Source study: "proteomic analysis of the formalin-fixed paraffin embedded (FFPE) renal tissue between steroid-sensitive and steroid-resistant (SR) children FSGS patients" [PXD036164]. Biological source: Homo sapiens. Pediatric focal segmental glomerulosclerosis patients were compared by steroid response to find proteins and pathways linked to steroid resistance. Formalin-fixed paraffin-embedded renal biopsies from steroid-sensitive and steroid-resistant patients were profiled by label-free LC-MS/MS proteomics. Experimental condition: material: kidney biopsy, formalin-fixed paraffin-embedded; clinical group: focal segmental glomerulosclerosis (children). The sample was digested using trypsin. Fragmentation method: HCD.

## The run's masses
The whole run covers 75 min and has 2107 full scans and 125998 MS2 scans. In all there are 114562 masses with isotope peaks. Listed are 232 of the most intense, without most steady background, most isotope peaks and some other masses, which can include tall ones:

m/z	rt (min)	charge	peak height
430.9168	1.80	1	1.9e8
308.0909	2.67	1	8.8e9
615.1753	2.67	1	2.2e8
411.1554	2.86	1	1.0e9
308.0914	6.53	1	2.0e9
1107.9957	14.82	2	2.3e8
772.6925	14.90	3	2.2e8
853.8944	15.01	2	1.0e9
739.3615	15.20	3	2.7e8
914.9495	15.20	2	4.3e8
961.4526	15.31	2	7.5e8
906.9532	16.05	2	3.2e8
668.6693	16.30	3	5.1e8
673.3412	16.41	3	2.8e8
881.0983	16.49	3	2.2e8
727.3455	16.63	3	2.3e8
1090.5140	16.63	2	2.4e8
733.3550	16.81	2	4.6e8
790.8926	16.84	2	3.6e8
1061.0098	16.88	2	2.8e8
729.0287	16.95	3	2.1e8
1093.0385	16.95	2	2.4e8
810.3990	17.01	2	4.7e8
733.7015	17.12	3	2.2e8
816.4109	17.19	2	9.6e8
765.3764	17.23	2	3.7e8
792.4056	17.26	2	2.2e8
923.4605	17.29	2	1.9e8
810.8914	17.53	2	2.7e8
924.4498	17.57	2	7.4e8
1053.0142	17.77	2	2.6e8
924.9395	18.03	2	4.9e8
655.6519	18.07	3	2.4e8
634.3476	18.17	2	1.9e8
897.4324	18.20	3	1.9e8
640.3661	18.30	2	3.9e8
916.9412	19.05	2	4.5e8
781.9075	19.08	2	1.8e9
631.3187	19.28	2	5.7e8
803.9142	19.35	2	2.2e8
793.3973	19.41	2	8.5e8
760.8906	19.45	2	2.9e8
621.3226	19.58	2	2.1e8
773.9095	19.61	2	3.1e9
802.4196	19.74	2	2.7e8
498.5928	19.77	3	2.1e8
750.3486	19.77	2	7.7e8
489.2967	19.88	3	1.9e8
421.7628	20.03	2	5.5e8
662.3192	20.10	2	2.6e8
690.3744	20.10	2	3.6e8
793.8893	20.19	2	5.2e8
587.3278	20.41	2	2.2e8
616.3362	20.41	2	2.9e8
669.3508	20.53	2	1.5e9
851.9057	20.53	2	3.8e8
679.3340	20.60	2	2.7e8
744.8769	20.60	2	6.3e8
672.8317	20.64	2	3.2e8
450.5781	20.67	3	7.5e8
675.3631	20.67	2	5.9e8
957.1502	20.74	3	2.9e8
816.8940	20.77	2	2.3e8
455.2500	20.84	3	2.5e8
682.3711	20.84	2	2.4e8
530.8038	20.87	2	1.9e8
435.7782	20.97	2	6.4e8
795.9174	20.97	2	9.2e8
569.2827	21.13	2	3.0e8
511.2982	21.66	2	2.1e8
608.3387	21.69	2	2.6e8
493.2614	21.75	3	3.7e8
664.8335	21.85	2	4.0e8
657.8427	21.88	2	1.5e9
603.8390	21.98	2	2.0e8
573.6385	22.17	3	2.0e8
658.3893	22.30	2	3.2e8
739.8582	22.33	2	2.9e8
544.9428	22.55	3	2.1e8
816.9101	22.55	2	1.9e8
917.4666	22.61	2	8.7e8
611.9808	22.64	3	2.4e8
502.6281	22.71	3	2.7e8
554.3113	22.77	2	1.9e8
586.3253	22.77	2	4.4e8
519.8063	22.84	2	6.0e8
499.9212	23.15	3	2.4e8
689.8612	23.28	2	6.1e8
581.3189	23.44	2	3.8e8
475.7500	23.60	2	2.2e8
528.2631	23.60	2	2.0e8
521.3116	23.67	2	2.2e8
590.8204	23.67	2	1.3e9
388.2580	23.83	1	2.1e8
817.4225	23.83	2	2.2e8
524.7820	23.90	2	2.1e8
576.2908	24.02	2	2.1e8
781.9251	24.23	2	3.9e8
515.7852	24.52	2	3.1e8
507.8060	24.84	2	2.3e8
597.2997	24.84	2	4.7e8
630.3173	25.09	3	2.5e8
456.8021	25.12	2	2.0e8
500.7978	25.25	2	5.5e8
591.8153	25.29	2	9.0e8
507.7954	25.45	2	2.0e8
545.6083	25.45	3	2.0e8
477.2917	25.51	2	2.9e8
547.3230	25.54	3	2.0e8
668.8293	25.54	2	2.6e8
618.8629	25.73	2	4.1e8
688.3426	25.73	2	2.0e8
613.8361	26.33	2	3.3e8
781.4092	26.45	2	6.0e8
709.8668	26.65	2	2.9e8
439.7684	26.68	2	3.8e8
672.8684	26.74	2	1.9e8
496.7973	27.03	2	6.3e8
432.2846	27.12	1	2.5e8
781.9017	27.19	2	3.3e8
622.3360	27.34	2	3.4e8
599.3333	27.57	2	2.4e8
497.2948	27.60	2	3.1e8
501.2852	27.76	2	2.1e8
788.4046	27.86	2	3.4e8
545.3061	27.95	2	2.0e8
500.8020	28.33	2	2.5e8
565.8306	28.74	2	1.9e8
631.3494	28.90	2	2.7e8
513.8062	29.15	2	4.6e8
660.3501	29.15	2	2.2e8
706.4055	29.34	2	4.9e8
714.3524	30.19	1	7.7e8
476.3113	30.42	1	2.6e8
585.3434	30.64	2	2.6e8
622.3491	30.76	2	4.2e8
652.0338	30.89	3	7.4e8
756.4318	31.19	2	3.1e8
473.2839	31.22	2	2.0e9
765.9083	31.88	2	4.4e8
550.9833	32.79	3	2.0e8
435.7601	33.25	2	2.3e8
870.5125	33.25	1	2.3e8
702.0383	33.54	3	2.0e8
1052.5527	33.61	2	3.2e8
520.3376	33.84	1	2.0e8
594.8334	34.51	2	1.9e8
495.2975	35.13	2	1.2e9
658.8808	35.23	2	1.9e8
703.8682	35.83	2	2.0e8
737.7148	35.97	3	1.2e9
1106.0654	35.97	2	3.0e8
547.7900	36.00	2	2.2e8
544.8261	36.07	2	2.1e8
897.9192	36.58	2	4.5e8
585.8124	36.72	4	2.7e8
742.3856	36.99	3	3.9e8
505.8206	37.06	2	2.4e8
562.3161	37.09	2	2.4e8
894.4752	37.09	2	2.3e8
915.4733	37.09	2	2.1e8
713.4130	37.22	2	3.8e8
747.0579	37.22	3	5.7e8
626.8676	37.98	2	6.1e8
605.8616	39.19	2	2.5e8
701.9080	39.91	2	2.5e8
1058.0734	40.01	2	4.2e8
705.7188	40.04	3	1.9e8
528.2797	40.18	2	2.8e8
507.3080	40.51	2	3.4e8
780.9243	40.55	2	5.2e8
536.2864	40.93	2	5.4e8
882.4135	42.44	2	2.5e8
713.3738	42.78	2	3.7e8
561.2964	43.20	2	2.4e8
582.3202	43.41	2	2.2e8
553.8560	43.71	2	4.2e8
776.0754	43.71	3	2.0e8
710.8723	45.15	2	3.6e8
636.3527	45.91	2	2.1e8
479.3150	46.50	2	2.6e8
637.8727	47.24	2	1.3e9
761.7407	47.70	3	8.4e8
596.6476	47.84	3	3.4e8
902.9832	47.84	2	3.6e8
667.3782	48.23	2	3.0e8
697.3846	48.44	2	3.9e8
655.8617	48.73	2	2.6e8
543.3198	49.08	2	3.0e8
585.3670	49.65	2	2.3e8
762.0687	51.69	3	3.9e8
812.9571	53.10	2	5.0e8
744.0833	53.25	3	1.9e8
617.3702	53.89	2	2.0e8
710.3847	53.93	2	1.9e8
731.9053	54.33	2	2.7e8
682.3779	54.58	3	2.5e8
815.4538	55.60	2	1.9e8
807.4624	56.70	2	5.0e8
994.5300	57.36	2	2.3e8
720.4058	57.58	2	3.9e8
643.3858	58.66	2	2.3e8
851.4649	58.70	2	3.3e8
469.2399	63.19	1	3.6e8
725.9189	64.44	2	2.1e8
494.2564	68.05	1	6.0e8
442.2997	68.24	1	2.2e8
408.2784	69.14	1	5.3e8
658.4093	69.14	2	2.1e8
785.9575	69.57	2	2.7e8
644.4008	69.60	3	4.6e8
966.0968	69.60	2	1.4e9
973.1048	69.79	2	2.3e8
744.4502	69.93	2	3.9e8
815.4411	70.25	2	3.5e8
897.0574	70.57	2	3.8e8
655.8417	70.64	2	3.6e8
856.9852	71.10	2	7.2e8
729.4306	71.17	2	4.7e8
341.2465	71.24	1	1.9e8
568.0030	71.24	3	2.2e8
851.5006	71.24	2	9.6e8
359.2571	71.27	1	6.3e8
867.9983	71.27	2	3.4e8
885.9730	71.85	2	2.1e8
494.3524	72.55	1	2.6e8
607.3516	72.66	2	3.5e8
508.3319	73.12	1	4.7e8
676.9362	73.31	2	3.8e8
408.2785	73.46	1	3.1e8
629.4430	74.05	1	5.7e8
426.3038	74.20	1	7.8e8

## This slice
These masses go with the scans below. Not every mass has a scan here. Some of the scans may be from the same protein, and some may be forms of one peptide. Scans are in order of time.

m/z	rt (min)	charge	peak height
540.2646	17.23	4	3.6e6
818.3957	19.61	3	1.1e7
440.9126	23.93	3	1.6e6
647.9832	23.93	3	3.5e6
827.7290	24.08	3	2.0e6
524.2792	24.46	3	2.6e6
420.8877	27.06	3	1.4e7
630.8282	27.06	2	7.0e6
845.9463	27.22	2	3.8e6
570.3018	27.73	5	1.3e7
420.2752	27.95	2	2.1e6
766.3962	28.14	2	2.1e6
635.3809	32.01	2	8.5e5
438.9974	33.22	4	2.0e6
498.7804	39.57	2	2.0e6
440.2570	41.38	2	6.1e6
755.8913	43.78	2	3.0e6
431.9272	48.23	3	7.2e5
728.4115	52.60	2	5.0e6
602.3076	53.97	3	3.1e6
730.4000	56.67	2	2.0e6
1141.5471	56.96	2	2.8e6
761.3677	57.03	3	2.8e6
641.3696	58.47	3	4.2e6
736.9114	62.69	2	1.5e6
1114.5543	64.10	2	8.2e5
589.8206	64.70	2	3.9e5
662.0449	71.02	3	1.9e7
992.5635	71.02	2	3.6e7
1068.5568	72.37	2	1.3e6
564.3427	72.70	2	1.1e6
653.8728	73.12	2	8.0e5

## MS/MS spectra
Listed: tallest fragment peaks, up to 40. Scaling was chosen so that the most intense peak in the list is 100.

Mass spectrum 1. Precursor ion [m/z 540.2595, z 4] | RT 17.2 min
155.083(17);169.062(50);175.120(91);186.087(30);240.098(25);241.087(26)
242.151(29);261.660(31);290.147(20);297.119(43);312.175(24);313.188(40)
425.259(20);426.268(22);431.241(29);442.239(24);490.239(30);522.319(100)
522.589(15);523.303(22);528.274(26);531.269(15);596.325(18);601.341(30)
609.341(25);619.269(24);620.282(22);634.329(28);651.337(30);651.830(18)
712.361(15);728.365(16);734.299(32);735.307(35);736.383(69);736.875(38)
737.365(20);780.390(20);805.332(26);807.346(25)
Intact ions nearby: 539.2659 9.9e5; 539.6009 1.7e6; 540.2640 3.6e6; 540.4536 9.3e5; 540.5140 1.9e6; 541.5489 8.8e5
Candidates, best first:
1) EGQEDQGLTKDFSNSPLHR: 70%
2) EGQEDQGLTK[Methyl]DYGNSPLHR: 10%
More than one sequence is compatible with the scan.
Interpreted peaks for the leading candidate:
mz,ion
169.062,b2-H2O
175.120,y1
261.660,y4++
297.119,b3-H2O
312.175,y2
425.259,y3
522.319,y4
609.341,y5
651.337,y11++
736.383,y13++

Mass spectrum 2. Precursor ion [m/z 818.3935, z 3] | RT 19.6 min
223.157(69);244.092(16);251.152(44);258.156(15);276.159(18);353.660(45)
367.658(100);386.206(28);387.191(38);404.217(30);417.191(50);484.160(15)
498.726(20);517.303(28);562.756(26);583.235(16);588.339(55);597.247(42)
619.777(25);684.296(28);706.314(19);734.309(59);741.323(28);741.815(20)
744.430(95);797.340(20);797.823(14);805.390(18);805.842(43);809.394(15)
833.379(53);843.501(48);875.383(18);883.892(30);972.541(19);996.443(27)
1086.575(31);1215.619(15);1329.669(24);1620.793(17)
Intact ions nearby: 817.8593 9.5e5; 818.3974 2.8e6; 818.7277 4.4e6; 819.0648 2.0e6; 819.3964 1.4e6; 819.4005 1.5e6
Candidates, best first:
1) HIDC[Carbamidomethyl]AHVYQNENEVGVAIQEK: 99%
From: Aldo-keto reductase family 1 member B1 (AKR1B1, P15121)
Interpreted peaks:
mz,ion
223.157,a2
244.092,internal NE
251.152,b2
276.159,y2
367.658,b6++
386.206,y3-H2O
387.191,y3-NH3
404.217,y3
417.191,b7++
498.726,b8++
517.303,y4
562.756,b9++
588.339,y5
597.247,b5
619.777,b10++
684.296,b11++
706.314,a6
734.309,b6
741.323,b12++
744.430,y7
805.842,b13++
833.379,b7
843.501,y8
875.383,b15-NH3++
883.892,b15++
972.541,y9
996.443,b8
1086.575,y10
1215.619,y11
1329.669,y12
1620.793,y14

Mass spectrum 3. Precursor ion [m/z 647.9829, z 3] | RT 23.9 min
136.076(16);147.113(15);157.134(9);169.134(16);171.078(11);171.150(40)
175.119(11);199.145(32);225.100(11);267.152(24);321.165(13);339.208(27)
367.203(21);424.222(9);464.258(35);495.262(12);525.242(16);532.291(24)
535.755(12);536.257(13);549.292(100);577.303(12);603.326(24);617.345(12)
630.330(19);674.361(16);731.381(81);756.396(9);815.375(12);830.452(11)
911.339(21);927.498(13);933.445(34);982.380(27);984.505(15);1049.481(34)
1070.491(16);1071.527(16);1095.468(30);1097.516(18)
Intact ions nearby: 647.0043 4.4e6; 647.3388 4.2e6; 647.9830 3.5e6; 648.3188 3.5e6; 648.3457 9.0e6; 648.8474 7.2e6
Candidates, best first:
1) FFQEEVIPHHSEWEK: 60%
From: Long-chain specific acyl-CoA dehydrogenase, mitochondrial (ACADL, P28330), if the peptide is right
Interpreted peaks:
mz,ion
147.113,y1
267.152,a2
525.242,y8++
815.375,y6
1049.481,y8

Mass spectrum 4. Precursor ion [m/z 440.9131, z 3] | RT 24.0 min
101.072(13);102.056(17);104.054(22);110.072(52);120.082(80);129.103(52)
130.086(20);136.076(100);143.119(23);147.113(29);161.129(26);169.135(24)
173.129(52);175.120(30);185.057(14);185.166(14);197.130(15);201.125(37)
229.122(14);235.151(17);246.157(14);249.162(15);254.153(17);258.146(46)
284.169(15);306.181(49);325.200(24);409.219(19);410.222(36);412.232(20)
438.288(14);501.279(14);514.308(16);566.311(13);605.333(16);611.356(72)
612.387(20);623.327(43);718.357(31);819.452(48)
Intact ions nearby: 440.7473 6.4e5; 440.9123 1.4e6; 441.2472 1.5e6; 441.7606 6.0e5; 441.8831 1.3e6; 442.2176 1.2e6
Candidates, best first:
1) ISLGMPVGPNAHK: 99%
From: Splicing factor 3B subunit 2 (SF3B2, Q13435)
Interpreted peaks:
mz,ion
104.054,M immonium
110.072,H immonium
129.103,y1-H2O
130.086,y1-NH3
147.113,y1
173.129,a2
201.125,b2
254.153,internal PVG
258.146,internal SLG
284.169,y2
410.222,y8++
566.311,y5
623.327,y6
819.452,y8

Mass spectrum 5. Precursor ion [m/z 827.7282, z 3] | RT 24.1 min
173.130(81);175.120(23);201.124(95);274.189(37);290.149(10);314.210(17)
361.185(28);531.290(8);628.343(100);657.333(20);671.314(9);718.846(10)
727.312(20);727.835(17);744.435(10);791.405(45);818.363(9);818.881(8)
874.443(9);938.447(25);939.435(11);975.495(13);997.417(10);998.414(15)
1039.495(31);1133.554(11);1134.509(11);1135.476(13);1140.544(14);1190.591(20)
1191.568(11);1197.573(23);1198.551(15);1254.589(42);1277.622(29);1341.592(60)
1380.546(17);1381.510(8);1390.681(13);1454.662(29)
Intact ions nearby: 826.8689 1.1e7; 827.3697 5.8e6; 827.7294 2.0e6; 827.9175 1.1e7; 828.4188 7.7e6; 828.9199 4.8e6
Candidates, best first:
1) HIDC[Carbamidomethyl]AHVYQNENEVGVAIQEK[Formyl]: 25%
From: Aldo-keto reductase family 1 member B1 (AKR1B1, P15121), if the peptide is right
Interpreted peaks:
mz,ion
874.443,y15++

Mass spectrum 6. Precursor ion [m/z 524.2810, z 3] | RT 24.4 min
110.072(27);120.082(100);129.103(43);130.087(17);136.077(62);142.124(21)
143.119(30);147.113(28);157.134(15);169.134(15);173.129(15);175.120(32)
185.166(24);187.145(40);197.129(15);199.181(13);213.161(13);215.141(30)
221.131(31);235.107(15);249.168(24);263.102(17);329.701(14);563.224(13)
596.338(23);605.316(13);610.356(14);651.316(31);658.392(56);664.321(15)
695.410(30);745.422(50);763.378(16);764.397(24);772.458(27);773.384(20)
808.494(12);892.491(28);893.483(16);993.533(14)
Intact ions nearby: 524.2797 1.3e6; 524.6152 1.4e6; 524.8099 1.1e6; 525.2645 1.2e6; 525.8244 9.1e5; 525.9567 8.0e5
Candidates, best first:
1) LTFDTTFSPNTGK[Methyl]K: 85%
From: Non-selective voltage-gated ion channel VDAC2 (VDAC2, P45880)
Interpreted peaks:
mz,ion
120.082,F immonium
129.103,y1-H2O
130.087,y1-NH3
147.113,y1
187.145,a2
197.129,b2-H2O
215.141,b2
329.701,y6++
605.316,y11++
658.392,y6
745.422,y7
892.491,y8
993.533,y9

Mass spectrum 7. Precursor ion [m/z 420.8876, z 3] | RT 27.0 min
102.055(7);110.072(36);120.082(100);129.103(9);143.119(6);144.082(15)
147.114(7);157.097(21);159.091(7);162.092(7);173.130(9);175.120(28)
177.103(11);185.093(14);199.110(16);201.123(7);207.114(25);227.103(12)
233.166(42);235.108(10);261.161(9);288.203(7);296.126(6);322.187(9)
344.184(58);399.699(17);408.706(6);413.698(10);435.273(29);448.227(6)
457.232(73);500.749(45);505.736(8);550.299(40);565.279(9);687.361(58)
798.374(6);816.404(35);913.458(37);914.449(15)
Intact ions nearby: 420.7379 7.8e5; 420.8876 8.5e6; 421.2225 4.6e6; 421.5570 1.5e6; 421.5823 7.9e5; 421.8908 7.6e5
Candidates, best first:
1) IFSPEHDIFR: 99%
From: Long-chain specific acyl-CoA dehydrogenase, mitochondrial (ACADL, P28330)
Interpreted peaks:
mz,ion
102.055,E immonium
110.072,H immonium
120.082,F immonium
157.097,internal SP-CO
175.120,y1
185.093,internal SP
199.110,internal PE-CO
207.114,internal FS-CO
227.103,internal PE
233.166,a2
235.108,internal FS
261.161,b2
322.187,y2
344.184,y5++
399.699,y6-H2O++
408.706,y6++
435.273,y3
448.227,y7-H2O++
457.232,y7++
500.749,y8++
550.299,y4
565.279,y9-H2O++
687.361,y5
816.404,y6
913.458,y7

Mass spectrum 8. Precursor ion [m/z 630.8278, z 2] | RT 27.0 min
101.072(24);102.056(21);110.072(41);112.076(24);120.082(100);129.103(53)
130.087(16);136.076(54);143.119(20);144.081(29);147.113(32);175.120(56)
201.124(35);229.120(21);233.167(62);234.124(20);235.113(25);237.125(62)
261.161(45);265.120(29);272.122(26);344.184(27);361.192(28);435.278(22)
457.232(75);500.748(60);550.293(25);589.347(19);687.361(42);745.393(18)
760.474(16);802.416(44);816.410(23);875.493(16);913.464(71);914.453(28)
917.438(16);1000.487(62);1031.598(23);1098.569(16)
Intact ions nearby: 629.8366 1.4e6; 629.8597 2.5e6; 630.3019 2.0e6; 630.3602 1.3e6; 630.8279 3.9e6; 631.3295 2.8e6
The same neutral mass as scan 7, in a different charge state and at about the same time. The peaks in common include that scan's y3, y4, y5, y5++, y6, y7, y7++ and y8++.
Candidates, best first:
1) IFSPEHDIFR: 99%
From: Long-chain specific acyl-CoA dehydrogenase, mitochondrial (ACADL, P28330)
Interpreted peaks:
mz,ion
102.056,E immonium
110.072,H immonium
120.082,F immonium
175.120,y1
201.124,internal DI-CO
229.120,internal DI
233.167,a2
261.161,b2
344.184,y5++
435.278,y3
457.232,y7++
500.748,y8++
550.293,y4
687.361,y5
816.410,y6
913.464,y7
1000.487,y8

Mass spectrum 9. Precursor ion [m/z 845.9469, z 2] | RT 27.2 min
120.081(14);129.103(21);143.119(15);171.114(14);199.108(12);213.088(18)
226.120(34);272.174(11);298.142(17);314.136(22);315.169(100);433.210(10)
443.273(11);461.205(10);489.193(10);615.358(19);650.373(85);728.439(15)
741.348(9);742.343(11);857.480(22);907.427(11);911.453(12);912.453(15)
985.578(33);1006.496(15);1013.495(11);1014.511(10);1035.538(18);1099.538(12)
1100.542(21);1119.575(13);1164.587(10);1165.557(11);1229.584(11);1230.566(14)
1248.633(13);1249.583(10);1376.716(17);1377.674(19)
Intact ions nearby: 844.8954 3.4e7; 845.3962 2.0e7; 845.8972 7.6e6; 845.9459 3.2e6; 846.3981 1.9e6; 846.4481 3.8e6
Candidates, best first:
1) FEDPK[Methyl]FEVIEKPQA: 60%
2) FEDPKFE[Methyl]VIEKPQA: 25%
The peaks do not settle the modification site.
From: ATP synthase peripheral stalk subunit F6, mitochondrial (ATP5PF, P18859)
Interpreted peaks for the leading candidate:
mz,ion
120.081,F immonium
298.142,y3-NH3
315.169,y3
615.358,internal PK[Methyl]FEV
650.373,y11++
728.439,internal PK[Methyl]FEVI
907.427,b7
1006.496,b8
1119.575,b9
1248.633,b10
1376.716,b11

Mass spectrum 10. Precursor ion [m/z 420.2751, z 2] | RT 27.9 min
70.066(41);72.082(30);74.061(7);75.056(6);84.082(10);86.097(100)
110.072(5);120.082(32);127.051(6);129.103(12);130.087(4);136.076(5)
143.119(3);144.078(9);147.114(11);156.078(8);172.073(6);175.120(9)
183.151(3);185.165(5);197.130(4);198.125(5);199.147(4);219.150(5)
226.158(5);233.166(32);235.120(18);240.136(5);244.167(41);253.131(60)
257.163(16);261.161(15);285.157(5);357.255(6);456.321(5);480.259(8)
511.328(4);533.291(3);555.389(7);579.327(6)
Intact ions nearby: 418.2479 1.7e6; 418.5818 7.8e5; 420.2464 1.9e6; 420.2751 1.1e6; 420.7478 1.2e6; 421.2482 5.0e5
Candidates, best first:
1) [Carbamidomethyl]-NLVVIPK: 90%
From: Aldo-keto reductase family 1 member B1 (AKR1B1, P15121)
Interpreted peaks:
mz,ion
70.066,P immonium
72.082,V immonium
84.082,K-NH3 immonium
86.097,L/I immonium
129.103,y1-H2O
130.087,y1-NH3
144.078,a1
147.114,y1
172.073,b1
199.147,internal VV
226.158,y2-H2O
244.167,y2
257.163,a2
285.157,b2
357.255,y3
456.321,y4
555.389,y5

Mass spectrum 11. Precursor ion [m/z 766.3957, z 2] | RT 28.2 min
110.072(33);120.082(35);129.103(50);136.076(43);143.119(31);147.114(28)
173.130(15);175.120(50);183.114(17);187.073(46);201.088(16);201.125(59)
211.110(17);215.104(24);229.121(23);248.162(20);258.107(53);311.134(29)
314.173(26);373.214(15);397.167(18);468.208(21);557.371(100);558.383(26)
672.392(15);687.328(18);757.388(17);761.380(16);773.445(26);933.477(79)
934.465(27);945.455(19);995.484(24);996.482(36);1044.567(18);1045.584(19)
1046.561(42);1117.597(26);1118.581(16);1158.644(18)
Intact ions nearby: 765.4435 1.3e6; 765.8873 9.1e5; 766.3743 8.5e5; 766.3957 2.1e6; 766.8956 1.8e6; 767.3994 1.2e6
Candidates, best first: none found

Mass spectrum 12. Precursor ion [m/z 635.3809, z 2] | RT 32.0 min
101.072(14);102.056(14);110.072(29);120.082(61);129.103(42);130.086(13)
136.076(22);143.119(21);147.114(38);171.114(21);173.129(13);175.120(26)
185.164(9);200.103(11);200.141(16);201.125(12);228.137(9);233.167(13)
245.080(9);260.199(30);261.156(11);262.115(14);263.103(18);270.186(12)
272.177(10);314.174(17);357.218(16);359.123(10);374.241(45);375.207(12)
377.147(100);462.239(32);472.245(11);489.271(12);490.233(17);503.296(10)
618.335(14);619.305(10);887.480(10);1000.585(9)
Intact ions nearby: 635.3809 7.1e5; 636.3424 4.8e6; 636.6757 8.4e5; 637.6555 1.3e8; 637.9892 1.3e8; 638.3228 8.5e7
Candidates, best first:
1) GIVLEK[Formyl]VGVEAK: 40%
From: Small ribosomal subunit protein uS12 (RPS23, P62266), if the peptide is right
Interpreted peaks:
mz,ion
102.056,E immonium
129.103,y1-H2O
130.086,y1-NH3
143.119,a2
147.114,y1
171.114,b2
200.141,y2-H2O
201.125,y2-NH3
270.186,b3
503.296,y5
887.480,y8
1000.585,y9

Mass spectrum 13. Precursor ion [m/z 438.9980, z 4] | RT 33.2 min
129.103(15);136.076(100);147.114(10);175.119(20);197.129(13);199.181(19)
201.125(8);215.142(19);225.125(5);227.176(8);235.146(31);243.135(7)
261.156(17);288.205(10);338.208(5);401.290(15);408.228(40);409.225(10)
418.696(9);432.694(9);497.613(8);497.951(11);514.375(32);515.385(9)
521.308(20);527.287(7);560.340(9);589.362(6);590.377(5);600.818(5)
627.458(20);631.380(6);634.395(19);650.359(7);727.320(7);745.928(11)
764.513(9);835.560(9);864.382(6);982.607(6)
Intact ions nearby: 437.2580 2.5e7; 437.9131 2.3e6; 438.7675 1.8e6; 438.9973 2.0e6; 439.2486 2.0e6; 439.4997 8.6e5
Candidates, best first:
1) YVGGQEHFAHLLILR: 99%
From: Alpha-1-acid glycoprotein 1 (ORM1, P02763)
Interpreted peaks:
mz,ion
136.076,Y immonium
175.119,y1
199.181,internal LL-CO
227.176,internal LL
235.146,a2
288.205,y2
401.290,y3
497.613,y13+++
497.951,y13+++ isotope
514.375,y4
560.340,y9++
627.458,y5
745.928,y13++
764.513,y6
835.560,y7
982.607,y8

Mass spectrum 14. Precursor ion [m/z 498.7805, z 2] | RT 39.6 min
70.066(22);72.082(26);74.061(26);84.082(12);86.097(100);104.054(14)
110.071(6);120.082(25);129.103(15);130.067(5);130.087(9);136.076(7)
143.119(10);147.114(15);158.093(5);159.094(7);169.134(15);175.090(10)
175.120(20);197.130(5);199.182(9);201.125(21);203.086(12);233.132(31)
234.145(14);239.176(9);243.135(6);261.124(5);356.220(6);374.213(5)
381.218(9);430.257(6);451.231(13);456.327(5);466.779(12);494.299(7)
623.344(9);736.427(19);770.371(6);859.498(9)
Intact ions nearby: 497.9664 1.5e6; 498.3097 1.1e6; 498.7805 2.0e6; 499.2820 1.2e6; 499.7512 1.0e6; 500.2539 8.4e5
Candidates, best first:
1) M[Oxidation]ILELFSK: 99%
From: Glutathione S-transferase omega-1 (GSTO1, P78417)
Interpreted peaks:
mz,ion
84.082,K-NH3 immonium
86.097,L/I immonium
104.054,M immonium
120.082,F immonium
129.103,y1-H2O
130.087,y1-NH3
147.114,y1
197.130,b2-CH4SO
233.132,a2
234.145,y2
243.135,internal LE
356.220,internal ILE
374.213,b3
381.218,y3
466.779,parent-CH4SO++
494.299,y4
623.344,y5
736.427,y6

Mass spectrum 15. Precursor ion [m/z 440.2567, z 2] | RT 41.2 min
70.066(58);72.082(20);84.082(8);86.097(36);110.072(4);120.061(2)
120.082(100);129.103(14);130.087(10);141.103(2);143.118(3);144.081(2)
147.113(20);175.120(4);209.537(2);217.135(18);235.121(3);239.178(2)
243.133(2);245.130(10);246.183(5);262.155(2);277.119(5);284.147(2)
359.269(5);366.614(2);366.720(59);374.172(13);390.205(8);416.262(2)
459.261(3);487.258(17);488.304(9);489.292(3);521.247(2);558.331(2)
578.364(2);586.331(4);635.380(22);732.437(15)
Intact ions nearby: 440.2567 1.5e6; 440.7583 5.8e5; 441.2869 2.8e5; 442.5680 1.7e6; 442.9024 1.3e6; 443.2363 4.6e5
Candidates, best first:
1) FPFELVK: 75%
2) FPFEIVK: 20%
The sequence fits with Ile and with Leu.
From: Dynamin-2 (DNM2, P50570) (or a close relative)
Interpreted peaks for the leading candidate:
mz,ion
70.066,P immonium
72.082,V immonium
84.082,K-NH3 immonium
86.097,L/I immonium
120.082,F immonium
129.103,y1-H2O
130.087,y1-NH3
147.113,y1
217.135,a2
245.130,b2
246.183,y2
277.119,internal FE
359.269,y3
366.720,y6++
374.172,internal PFE
390.205,internal FEL
487.258,internal PFEL
488.304,y4
521.247,b4
586.331,internal PFELV
635.380,y5
732.437,y6

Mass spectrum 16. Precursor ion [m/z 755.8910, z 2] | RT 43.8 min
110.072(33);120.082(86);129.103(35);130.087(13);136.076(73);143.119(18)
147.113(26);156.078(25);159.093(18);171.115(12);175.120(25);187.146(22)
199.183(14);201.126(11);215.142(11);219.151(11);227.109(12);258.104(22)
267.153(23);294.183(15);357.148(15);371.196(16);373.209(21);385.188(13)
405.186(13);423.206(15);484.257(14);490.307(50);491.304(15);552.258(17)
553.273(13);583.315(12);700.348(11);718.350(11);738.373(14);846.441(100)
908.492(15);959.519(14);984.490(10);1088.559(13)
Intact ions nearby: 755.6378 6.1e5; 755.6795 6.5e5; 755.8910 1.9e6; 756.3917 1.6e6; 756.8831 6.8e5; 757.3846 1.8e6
Candidates, best first:
1) FFQELPGSDPVFK: 99%
From: Pyridoxal-dependent decarboxylase domain-containing protein 1 (PDXDC1, Q6P996) (or a close relative)
Interpreted peaks:
mz,ion
120.082,F immonium
129.103,y1-H2O
130.087,y1-NH3
147.113,y1
267.153,a2
294.183,y2
371.196,internal QEL
423.206,b3
490.307,y4
552.258,b4
846.441,y8
959.519,y9
1088.559,y10

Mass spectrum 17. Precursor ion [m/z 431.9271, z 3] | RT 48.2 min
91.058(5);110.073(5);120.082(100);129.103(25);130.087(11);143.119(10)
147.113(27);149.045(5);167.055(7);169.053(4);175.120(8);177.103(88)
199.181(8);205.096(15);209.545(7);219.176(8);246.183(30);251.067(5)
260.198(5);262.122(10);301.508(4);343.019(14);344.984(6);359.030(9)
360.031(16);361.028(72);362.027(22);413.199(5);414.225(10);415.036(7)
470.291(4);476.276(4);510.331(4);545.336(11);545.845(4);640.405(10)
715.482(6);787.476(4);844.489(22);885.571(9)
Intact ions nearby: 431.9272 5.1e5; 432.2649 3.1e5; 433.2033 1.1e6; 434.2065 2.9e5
Candidates, best first:
1) GFGFGLVK[Methyl]LDVK: 65%
2) GFGFGLVKLD[Methyl]VK: 20%
The peaks do not settle the modification site.
From: Non-selective voltage-gated ion channel VDAC2 (VDAC2, P45880)
Interpreted peaks for the leading candidate:
mz,ion
120.082,F immonium
129.103,y1-H2O
130.087,y1-NH3
147.113,y1
177.103,a2
205.096,b2
246.183,y2
262.122,b3
545.336,y10++
715.482,y6
885.571,y8

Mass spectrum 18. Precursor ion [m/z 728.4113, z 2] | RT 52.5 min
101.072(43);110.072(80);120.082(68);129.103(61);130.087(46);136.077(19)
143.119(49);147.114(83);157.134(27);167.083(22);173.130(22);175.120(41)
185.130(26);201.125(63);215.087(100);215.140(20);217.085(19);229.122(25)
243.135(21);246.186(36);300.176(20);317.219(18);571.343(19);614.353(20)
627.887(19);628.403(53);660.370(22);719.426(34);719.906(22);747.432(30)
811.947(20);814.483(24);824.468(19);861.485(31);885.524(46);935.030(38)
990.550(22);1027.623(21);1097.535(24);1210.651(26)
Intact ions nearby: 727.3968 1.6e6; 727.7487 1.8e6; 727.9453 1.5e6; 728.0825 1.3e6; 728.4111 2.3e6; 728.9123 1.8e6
Candidates, best first:
1) DIFNK[Methyl]GFGFGLVK: 35%
From: Non-selective voltage-gated ion channel VDAC2 (VDAC2, P45880), if the peptide is right
Interpreted peaks:
mz,ion
120.082,F immonium
129.103,y1-H2O
130.087,y1-NH3
147.114,y1
201.125,a2
229.122,b2
246.186,y2
614.353,y11++
719.906,parent-NH3++
824.468,y8
1097.535,b10
1210.651,y11-NH3

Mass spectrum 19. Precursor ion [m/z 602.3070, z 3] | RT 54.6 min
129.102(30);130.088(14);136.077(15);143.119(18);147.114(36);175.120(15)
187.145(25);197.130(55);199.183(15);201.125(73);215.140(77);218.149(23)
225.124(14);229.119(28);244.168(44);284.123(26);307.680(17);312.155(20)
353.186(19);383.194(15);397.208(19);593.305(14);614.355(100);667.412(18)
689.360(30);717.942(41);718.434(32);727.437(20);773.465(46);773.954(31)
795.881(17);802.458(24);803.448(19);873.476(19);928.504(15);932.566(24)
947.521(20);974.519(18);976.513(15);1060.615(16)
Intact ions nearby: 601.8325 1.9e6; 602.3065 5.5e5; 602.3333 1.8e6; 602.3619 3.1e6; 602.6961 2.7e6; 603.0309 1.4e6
Candidates, best first:
1) TLWLFDIDRDPEER: 60%
From: Arylsulfatase B (ARSB, P15848), if the peptide is right
Interpreted peaks:
mz,ion
175.120,y1
187.145,a2
197.130,b2-H2O
215.140,b2
795.881,y12++

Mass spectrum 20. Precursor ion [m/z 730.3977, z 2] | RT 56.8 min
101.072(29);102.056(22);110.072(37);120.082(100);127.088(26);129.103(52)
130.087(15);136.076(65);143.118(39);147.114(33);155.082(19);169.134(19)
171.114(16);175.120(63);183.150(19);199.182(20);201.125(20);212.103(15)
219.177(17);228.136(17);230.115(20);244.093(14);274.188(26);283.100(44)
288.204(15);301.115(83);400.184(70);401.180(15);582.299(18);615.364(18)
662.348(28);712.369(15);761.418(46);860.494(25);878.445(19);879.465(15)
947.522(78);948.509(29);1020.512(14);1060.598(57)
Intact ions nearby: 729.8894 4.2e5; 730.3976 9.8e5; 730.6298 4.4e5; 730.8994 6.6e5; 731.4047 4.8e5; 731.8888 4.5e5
Candidates, best first:
1) [Formyl]-NTGVISVVTTGLDR: 85%
From: Cadherin-1 (CDH1, P12830)
Interpreted peaks:
mz,ion
143.118,internal GL-CO
171.114,internal GL
175.120,y1
201.125,internal IS
244.093,b2
283.100,b3-H2O
301.115,b3
400.184,b4
662.348,y6
761.418,y7
860.494,y8
947.522,y9
1060.598,y10

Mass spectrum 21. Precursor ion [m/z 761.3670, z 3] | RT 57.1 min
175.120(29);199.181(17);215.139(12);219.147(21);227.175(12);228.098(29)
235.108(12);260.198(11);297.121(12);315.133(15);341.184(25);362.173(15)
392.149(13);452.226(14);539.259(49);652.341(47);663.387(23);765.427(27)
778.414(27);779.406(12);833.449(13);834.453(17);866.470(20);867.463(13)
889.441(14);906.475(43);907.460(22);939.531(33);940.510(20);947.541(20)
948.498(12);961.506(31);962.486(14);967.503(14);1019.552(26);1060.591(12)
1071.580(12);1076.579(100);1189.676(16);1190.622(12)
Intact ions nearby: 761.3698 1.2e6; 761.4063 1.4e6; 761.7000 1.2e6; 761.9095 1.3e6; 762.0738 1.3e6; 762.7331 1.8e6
Candidates, best first:
1) VFDFELSSQDM[Oxidation]TTLLSYNR: 90%
From: Aldo-keto reductase family 1 member B1 (AKR1B1, P15121)
Interpreted peaks:
mz,ion
175.120,y1
219.147,a2
362.173,b3
392.149,internal DFE
452.226,y3
539.259,y4
652.341,y5
765.427,y6
866.470,y7

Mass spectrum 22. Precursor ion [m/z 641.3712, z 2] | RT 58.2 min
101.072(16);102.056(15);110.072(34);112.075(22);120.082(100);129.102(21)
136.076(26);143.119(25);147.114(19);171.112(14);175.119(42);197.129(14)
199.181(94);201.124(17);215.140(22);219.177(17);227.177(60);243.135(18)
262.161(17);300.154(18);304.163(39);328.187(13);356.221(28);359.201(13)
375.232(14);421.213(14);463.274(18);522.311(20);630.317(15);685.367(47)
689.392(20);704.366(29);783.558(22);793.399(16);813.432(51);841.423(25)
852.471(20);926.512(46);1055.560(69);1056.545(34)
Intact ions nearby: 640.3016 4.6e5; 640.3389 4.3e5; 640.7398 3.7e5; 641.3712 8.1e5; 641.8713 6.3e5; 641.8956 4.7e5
Candidates, best first:
1) LLELQYFISR: 99%
From: Golgi apparatus protein 1 (GLG1, Q92896)
Interpreted peaks:
mz,ion
101.072,Q immonium
102.056,E immonium
120.082,F immonium
136.076,Y immonium
175.119,y1
199.181,a2
201.124,internal IS
215.140,internal LE-CO
227.177,b2
243.135,internal LE
356.221,b3
375.232,y3
522.311,y4
685.367,y5
813.432,y6
926.512,y7
1055.560,y8

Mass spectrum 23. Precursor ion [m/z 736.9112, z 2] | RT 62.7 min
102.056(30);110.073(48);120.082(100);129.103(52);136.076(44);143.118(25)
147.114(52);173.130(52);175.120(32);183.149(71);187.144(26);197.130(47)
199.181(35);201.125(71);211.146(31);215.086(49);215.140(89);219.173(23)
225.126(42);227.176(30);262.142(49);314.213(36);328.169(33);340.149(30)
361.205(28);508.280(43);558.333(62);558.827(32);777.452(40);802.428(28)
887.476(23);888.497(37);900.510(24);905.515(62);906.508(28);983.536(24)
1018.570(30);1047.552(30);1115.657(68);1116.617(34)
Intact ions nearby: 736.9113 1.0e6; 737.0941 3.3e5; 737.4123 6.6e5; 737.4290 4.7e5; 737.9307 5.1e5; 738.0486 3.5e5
Candidates, best first:
1) ELDPIQK[Formyl]LFVDK: 90%
From: ATP synthase peripheral stalk subunit F6, mitochondrial (ATP5PF, P18859)
Interpreted peaks:
mz,ion
102.056,a1
120.082,F immonium
129.103,y1-H2O
147.114,y1
183.149,internal PI-CO
211.146,internal PI
215.140,a2
225.126,b2-H2O
262.142,y2
340.149,b3-H2O
361.205,y3
508.280,y4
558.333,y9++
777.452,y6
888.497,y7-NH3
905.515,y7
1115.657,y9

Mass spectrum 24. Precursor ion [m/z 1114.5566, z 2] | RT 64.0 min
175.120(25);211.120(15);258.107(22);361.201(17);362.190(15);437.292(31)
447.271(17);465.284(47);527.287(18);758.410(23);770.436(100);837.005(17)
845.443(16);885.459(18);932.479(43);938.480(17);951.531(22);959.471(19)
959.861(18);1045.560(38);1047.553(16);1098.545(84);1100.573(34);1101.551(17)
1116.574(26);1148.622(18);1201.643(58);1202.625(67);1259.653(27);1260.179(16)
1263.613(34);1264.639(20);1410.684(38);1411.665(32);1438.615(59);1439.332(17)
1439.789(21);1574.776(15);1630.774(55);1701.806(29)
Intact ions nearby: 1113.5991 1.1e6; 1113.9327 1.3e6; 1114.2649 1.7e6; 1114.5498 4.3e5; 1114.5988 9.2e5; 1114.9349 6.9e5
Candidates, best first:
1) AADVGLAGYFYSQDPAQIWR: 90%
From: Succinate-semialdehyde dehydrogenase, mitochondrial (ALDH5A1, P51649)
Interpreted peaks:
mz,ion
175.120,y1
258.107,b3
361.201,y2
527.287,b6
770.436,y6
885.459,y7
1263.613,y10
1410.684,y11
1630.774,y13
1701.806,y14

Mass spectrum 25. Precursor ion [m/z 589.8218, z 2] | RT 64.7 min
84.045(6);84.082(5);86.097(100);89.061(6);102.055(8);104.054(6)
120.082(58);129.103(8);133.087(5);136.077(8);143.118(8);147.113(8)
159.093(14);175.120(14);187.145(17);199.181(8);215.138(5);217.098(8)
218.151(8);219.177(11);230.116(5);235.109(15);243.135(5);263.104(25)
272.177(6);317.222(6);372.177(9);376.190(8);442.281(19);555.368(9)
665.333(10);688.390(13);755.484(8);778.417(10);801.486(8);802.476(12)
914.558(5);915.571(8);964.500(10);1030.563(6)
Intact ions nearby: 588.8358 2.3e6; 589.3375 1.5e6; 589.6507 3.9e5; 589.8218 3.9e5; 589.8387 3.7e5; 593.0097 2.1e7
Candidates, best first:
1) TLWLFDIDR: 99%
From: Arylsulfatase B (ARSB, P15848)
Interpreted peaks:
mz,ion
86.097,L/I immonium
120.082,F immonium
159.093,W immonium
175.120,y1
187.145,a2
215.138,b2
235.109,internal FD-CO
263.104,internal FD
376.190,internal LFD
665.333,y5
778.417,y6
964.500,y7

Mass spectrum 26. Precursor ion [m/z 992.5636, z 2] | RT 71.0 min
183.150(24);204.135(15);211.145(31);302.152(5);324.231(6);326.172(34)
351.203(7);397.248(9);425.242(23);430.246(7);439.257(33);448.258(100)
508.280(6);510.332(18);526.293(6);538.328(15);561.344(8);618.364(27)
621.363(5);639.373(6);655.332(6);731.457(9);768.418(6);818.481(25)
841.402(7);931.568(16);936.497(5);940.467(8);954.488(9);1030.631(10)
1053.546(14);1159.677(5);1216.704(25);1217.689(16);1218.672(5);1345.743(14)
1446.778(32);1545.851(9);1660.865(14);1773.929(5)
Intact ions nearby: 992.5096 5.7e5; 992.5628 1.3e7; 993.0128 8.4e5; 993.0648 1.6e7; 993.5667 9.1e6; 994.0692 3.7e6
Candidates, best first:
1) LPIDVTEGEVISLGLPFGK: 99%
From: Polypyrimidine tract-binding protein 1 (PTBP1, P26599)
Interpreted peaks:
mz,ion
183.150,a2
204.135,y2
211.145,b2
302.152,internal PFG
324.231,b3
326.172,internal PID
351.203,y3
425.242,internal PIDV
430.246,y4-H2O
439.257,b4
448.258,y4
510.332,a5
526.293,internal PIDVT
538.328,b5
561.344,y5
618.364,y6
621.363,b6-H2O
639.373,b6
655.332,internal PIDVTE
731.457,y7
768.418,b7
818.481,y8
931.568,y9
954.488,b9
1030.631,y10
1053.546,b10
1159.677,y11
1216.704,y12
1345.743,y13
1446.778,y14
1545.851,y15
1660.865,y16

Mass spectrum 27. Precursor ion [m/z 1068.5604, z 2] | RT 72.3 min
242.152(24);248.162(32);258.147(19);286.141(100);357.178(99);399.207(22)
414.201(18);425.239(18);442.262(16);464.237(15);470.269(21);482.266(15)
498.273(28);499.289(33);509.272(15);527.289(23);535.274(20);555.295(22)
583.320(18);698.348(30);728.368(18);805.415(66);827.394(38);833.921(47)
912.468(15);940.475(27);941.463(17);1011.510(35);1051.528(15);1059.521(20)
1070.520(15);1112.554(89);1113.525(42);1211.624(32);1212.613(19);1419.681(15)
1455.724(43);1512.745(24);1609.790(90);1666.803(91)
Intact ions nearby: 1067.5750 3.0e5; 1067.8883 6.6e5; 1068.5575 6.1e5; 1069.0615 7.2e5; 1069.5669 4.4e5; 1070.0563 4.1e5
Candidates, best first:
1) DGLALGPGPFVTALEYATDTK: 99%
From: Haloacid dehalogenase-like hydrolase domain-containing protein 2 (HDHD2, Q9H0R4)
Interpreted peaks:
mz,ion
242.152,internal GLA
248.162,y2
258.147,a3
286.141,b3
357.178,b4
399.207,internal PGPF
464.237,y4
470.269,b5
498.273,internal PGPFV
499.289,a6
509.272,b6-H2O
527.289,b6
535.274,y5
698.348,y6
728.368,y13++
805.415,y15++
827.394,y7
833.921,y16++
940.475,y8
1011.510,y9
1059.521,parent-H2O++
1112.554,y10
1211.624,y11
1455.724,y13
1512.745,y14
1609.790,y15
1666.803,y16

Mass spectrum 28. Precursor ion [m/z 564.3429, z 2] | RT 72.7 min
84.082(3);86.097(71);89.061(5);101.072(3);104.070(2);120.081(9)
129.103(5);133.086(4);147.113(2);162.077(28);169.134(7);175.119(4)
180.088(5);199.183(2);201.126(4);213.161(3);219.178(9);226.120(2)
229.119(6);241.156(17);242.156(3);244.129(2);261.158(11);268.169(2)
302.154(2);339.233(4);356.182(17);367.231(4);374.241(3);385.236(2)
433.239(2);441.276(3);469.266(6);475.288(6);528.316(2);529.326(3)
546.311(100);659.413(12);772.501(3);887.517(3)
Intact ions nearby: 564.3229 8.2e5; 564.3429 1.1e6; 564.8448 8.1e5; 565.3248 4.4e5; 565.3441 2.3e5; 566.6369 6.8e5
Candidates, best first:
1) [Formyl]-VLDIIATINK: 90%
From: Beta-hexosaminidase subunit beta (HEXB, P07686)
Interpreted peaks:
mz,ion
84.082,K-NH3 immonium
86.097,L/I immonium
129.103,y1-H2O
147.113,y1
201.126,internal LD-CO
213.161,a2
229.119,internal LD
241.156,b2
244.129,y2-NH3
261.158,y2
356.182,b3
374.241,y3
441.276,a4
469.266,b4
475.288,y4
528.316,y5-H2O
659.413,y6
772.501,y7
887.517,y8

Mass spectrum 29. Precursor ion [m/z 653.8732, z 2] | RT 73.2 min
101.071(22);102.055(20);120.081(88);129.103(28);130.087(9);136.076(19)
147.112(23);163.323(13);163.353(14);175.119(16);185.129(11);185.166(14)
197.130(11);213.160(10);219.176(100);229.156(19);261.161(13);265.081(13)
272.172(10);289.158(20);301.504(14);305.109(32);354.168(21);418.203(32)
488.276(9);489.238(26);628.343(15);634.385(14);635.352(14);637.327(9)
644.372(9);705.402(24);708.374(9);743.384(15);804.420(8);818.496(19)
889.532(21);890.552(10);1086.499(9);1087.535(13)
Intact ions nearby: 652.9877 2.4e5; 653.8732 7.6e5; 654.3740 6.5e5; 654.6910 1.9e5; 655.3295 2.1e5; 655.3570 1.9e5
Candidates, best first:
1) [Formyl]-EFLALASSSLLK: 90%
From: Nck-associated protein 1 (NCKAP1, Q9Y2A7)
Interpreted peaks:
mz,ion
102.055,E immonium
120.081,F immonium
129.103,y1-H2O
130.087,y1-NH3
147.112,y1
305.109,b2
418.203,b3
489.238,b4
634.385,y6
705.402,y7
818.496,y8
889.532,y9

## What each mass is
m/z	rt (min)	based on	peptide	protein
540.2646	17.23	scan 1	EGQEDQGLTKDFSNSPLHR (uncertain)	-
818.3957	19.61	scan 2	HIDC[Carbamidomethyl]AHVYQNENEVGVAIQEK	AKR1B1
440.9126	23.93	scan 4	ISLGMPVGPNAHK	SF3B2
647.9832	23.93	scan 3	FFQEEVIPHHSEWEK (uncertain)	ACADL, if the peptide is right
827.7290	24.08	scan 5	HIDC[Carbamidomethyl]AHVYQNENEVGVAIQEK[Formyl] (only a guess)	AKR1B1, if the peptide is right
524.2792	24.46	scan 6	LTFDTTFSPNTGK[Methyl]K	VDAC2
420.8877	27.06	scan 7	IFSPEHDIFR	ACADL
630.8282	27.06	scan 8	IFSPEHDIFR	ACADL
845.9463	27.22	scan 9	FEDPK[Methyl]FEVIEKPQA (site uncertain)	ATP5PF
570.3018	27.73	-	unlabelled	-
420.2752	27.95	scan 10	[Carbamidomethyl]-NLVVIPK	AKR1B1
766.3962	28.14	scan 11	unlabelled	-
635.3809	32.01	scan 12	GIVLEK[Formyl]VGVEAK (only a guess)	RPS23, if the peptide is right
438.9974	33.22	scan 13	YVGGQEHFAHLLILR	ORM1
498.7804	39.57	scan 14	M[Oxidation]ILELFSK	GSTO1
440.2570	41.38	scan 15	FPFELVK (I or L uncertain)	DNM2 (or a close relative)
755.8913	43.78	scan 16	FFQELPGSDPVFK	PDXDC1 (or a close relative)
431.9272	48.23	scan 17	GFGFGLVK[Methyl]LDVK (site uncertain)	VDAC2
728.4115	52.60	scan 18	DIFNK[Methyl]GFGFGLVK (only a guess)	VDAC2, if the peptide is right
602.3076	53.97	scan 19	TLWLFDIDRDPEER (uncertain)	ARSB, if the peptide is right
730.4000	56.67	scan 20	[Formyl]-NTGVISVVTTGLDR	CDH1
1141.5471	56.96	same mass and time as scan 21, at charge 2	VFDFELSSQDM[Oxidation]TTLLSYNR	AKR1B1
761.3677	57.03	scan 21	VFDFELSSQDM[Oxidation]TTLLSYNR	AKR1B1
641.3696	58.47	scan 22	LLELQYFISR	GLG1
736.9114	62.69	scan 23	ELDPIQK[Formyl]LFVDK	ATP5PF
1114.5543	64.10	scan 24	AADVGLAGYFYSQDPAQIWR	ALDH5A1
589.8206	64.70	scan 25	TLWLFDIDR	ARSB
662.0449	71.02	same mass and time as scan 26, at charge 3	LPIDVTEGEVISLGLPFGK	PTBP1
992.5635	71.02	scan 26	LPIDVTEGEVISLGLPFGK	PTBP1
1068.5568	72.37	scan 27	DGLALGPGPFVTALEYATDTK	HDHD2
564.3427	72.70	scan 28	[Formyl]-VLDIIATINK	HEXB
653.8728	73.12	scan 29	[Formyl]-EFLALASSSLLK	NCKAP1

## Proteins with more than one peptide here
- Scans 2, 10 and 21: 3 peptides of Aldo-keto reductase family 1 member B1 (AKR1B1, P15121). These scans cover residues 42-62, 257-263 and 276-294 of its 316 residues. Scan 5 may belong here too.
- Scans 6 and 17: 2 peptides of Non-selective voltage-gated ion channel VDAC2 (VDAC2, P45880). These scans cover residues 32-43 and 108-121 of its 294 residues. Scan 18 may belong here too.
- Scans 9 and 23: 2 peptides of ATP synthase peripheral stalk subunit F6, mitochondrial (ATP5PF, P18859). These scans cover residues 35-46 and 95-108 of its 108 residues.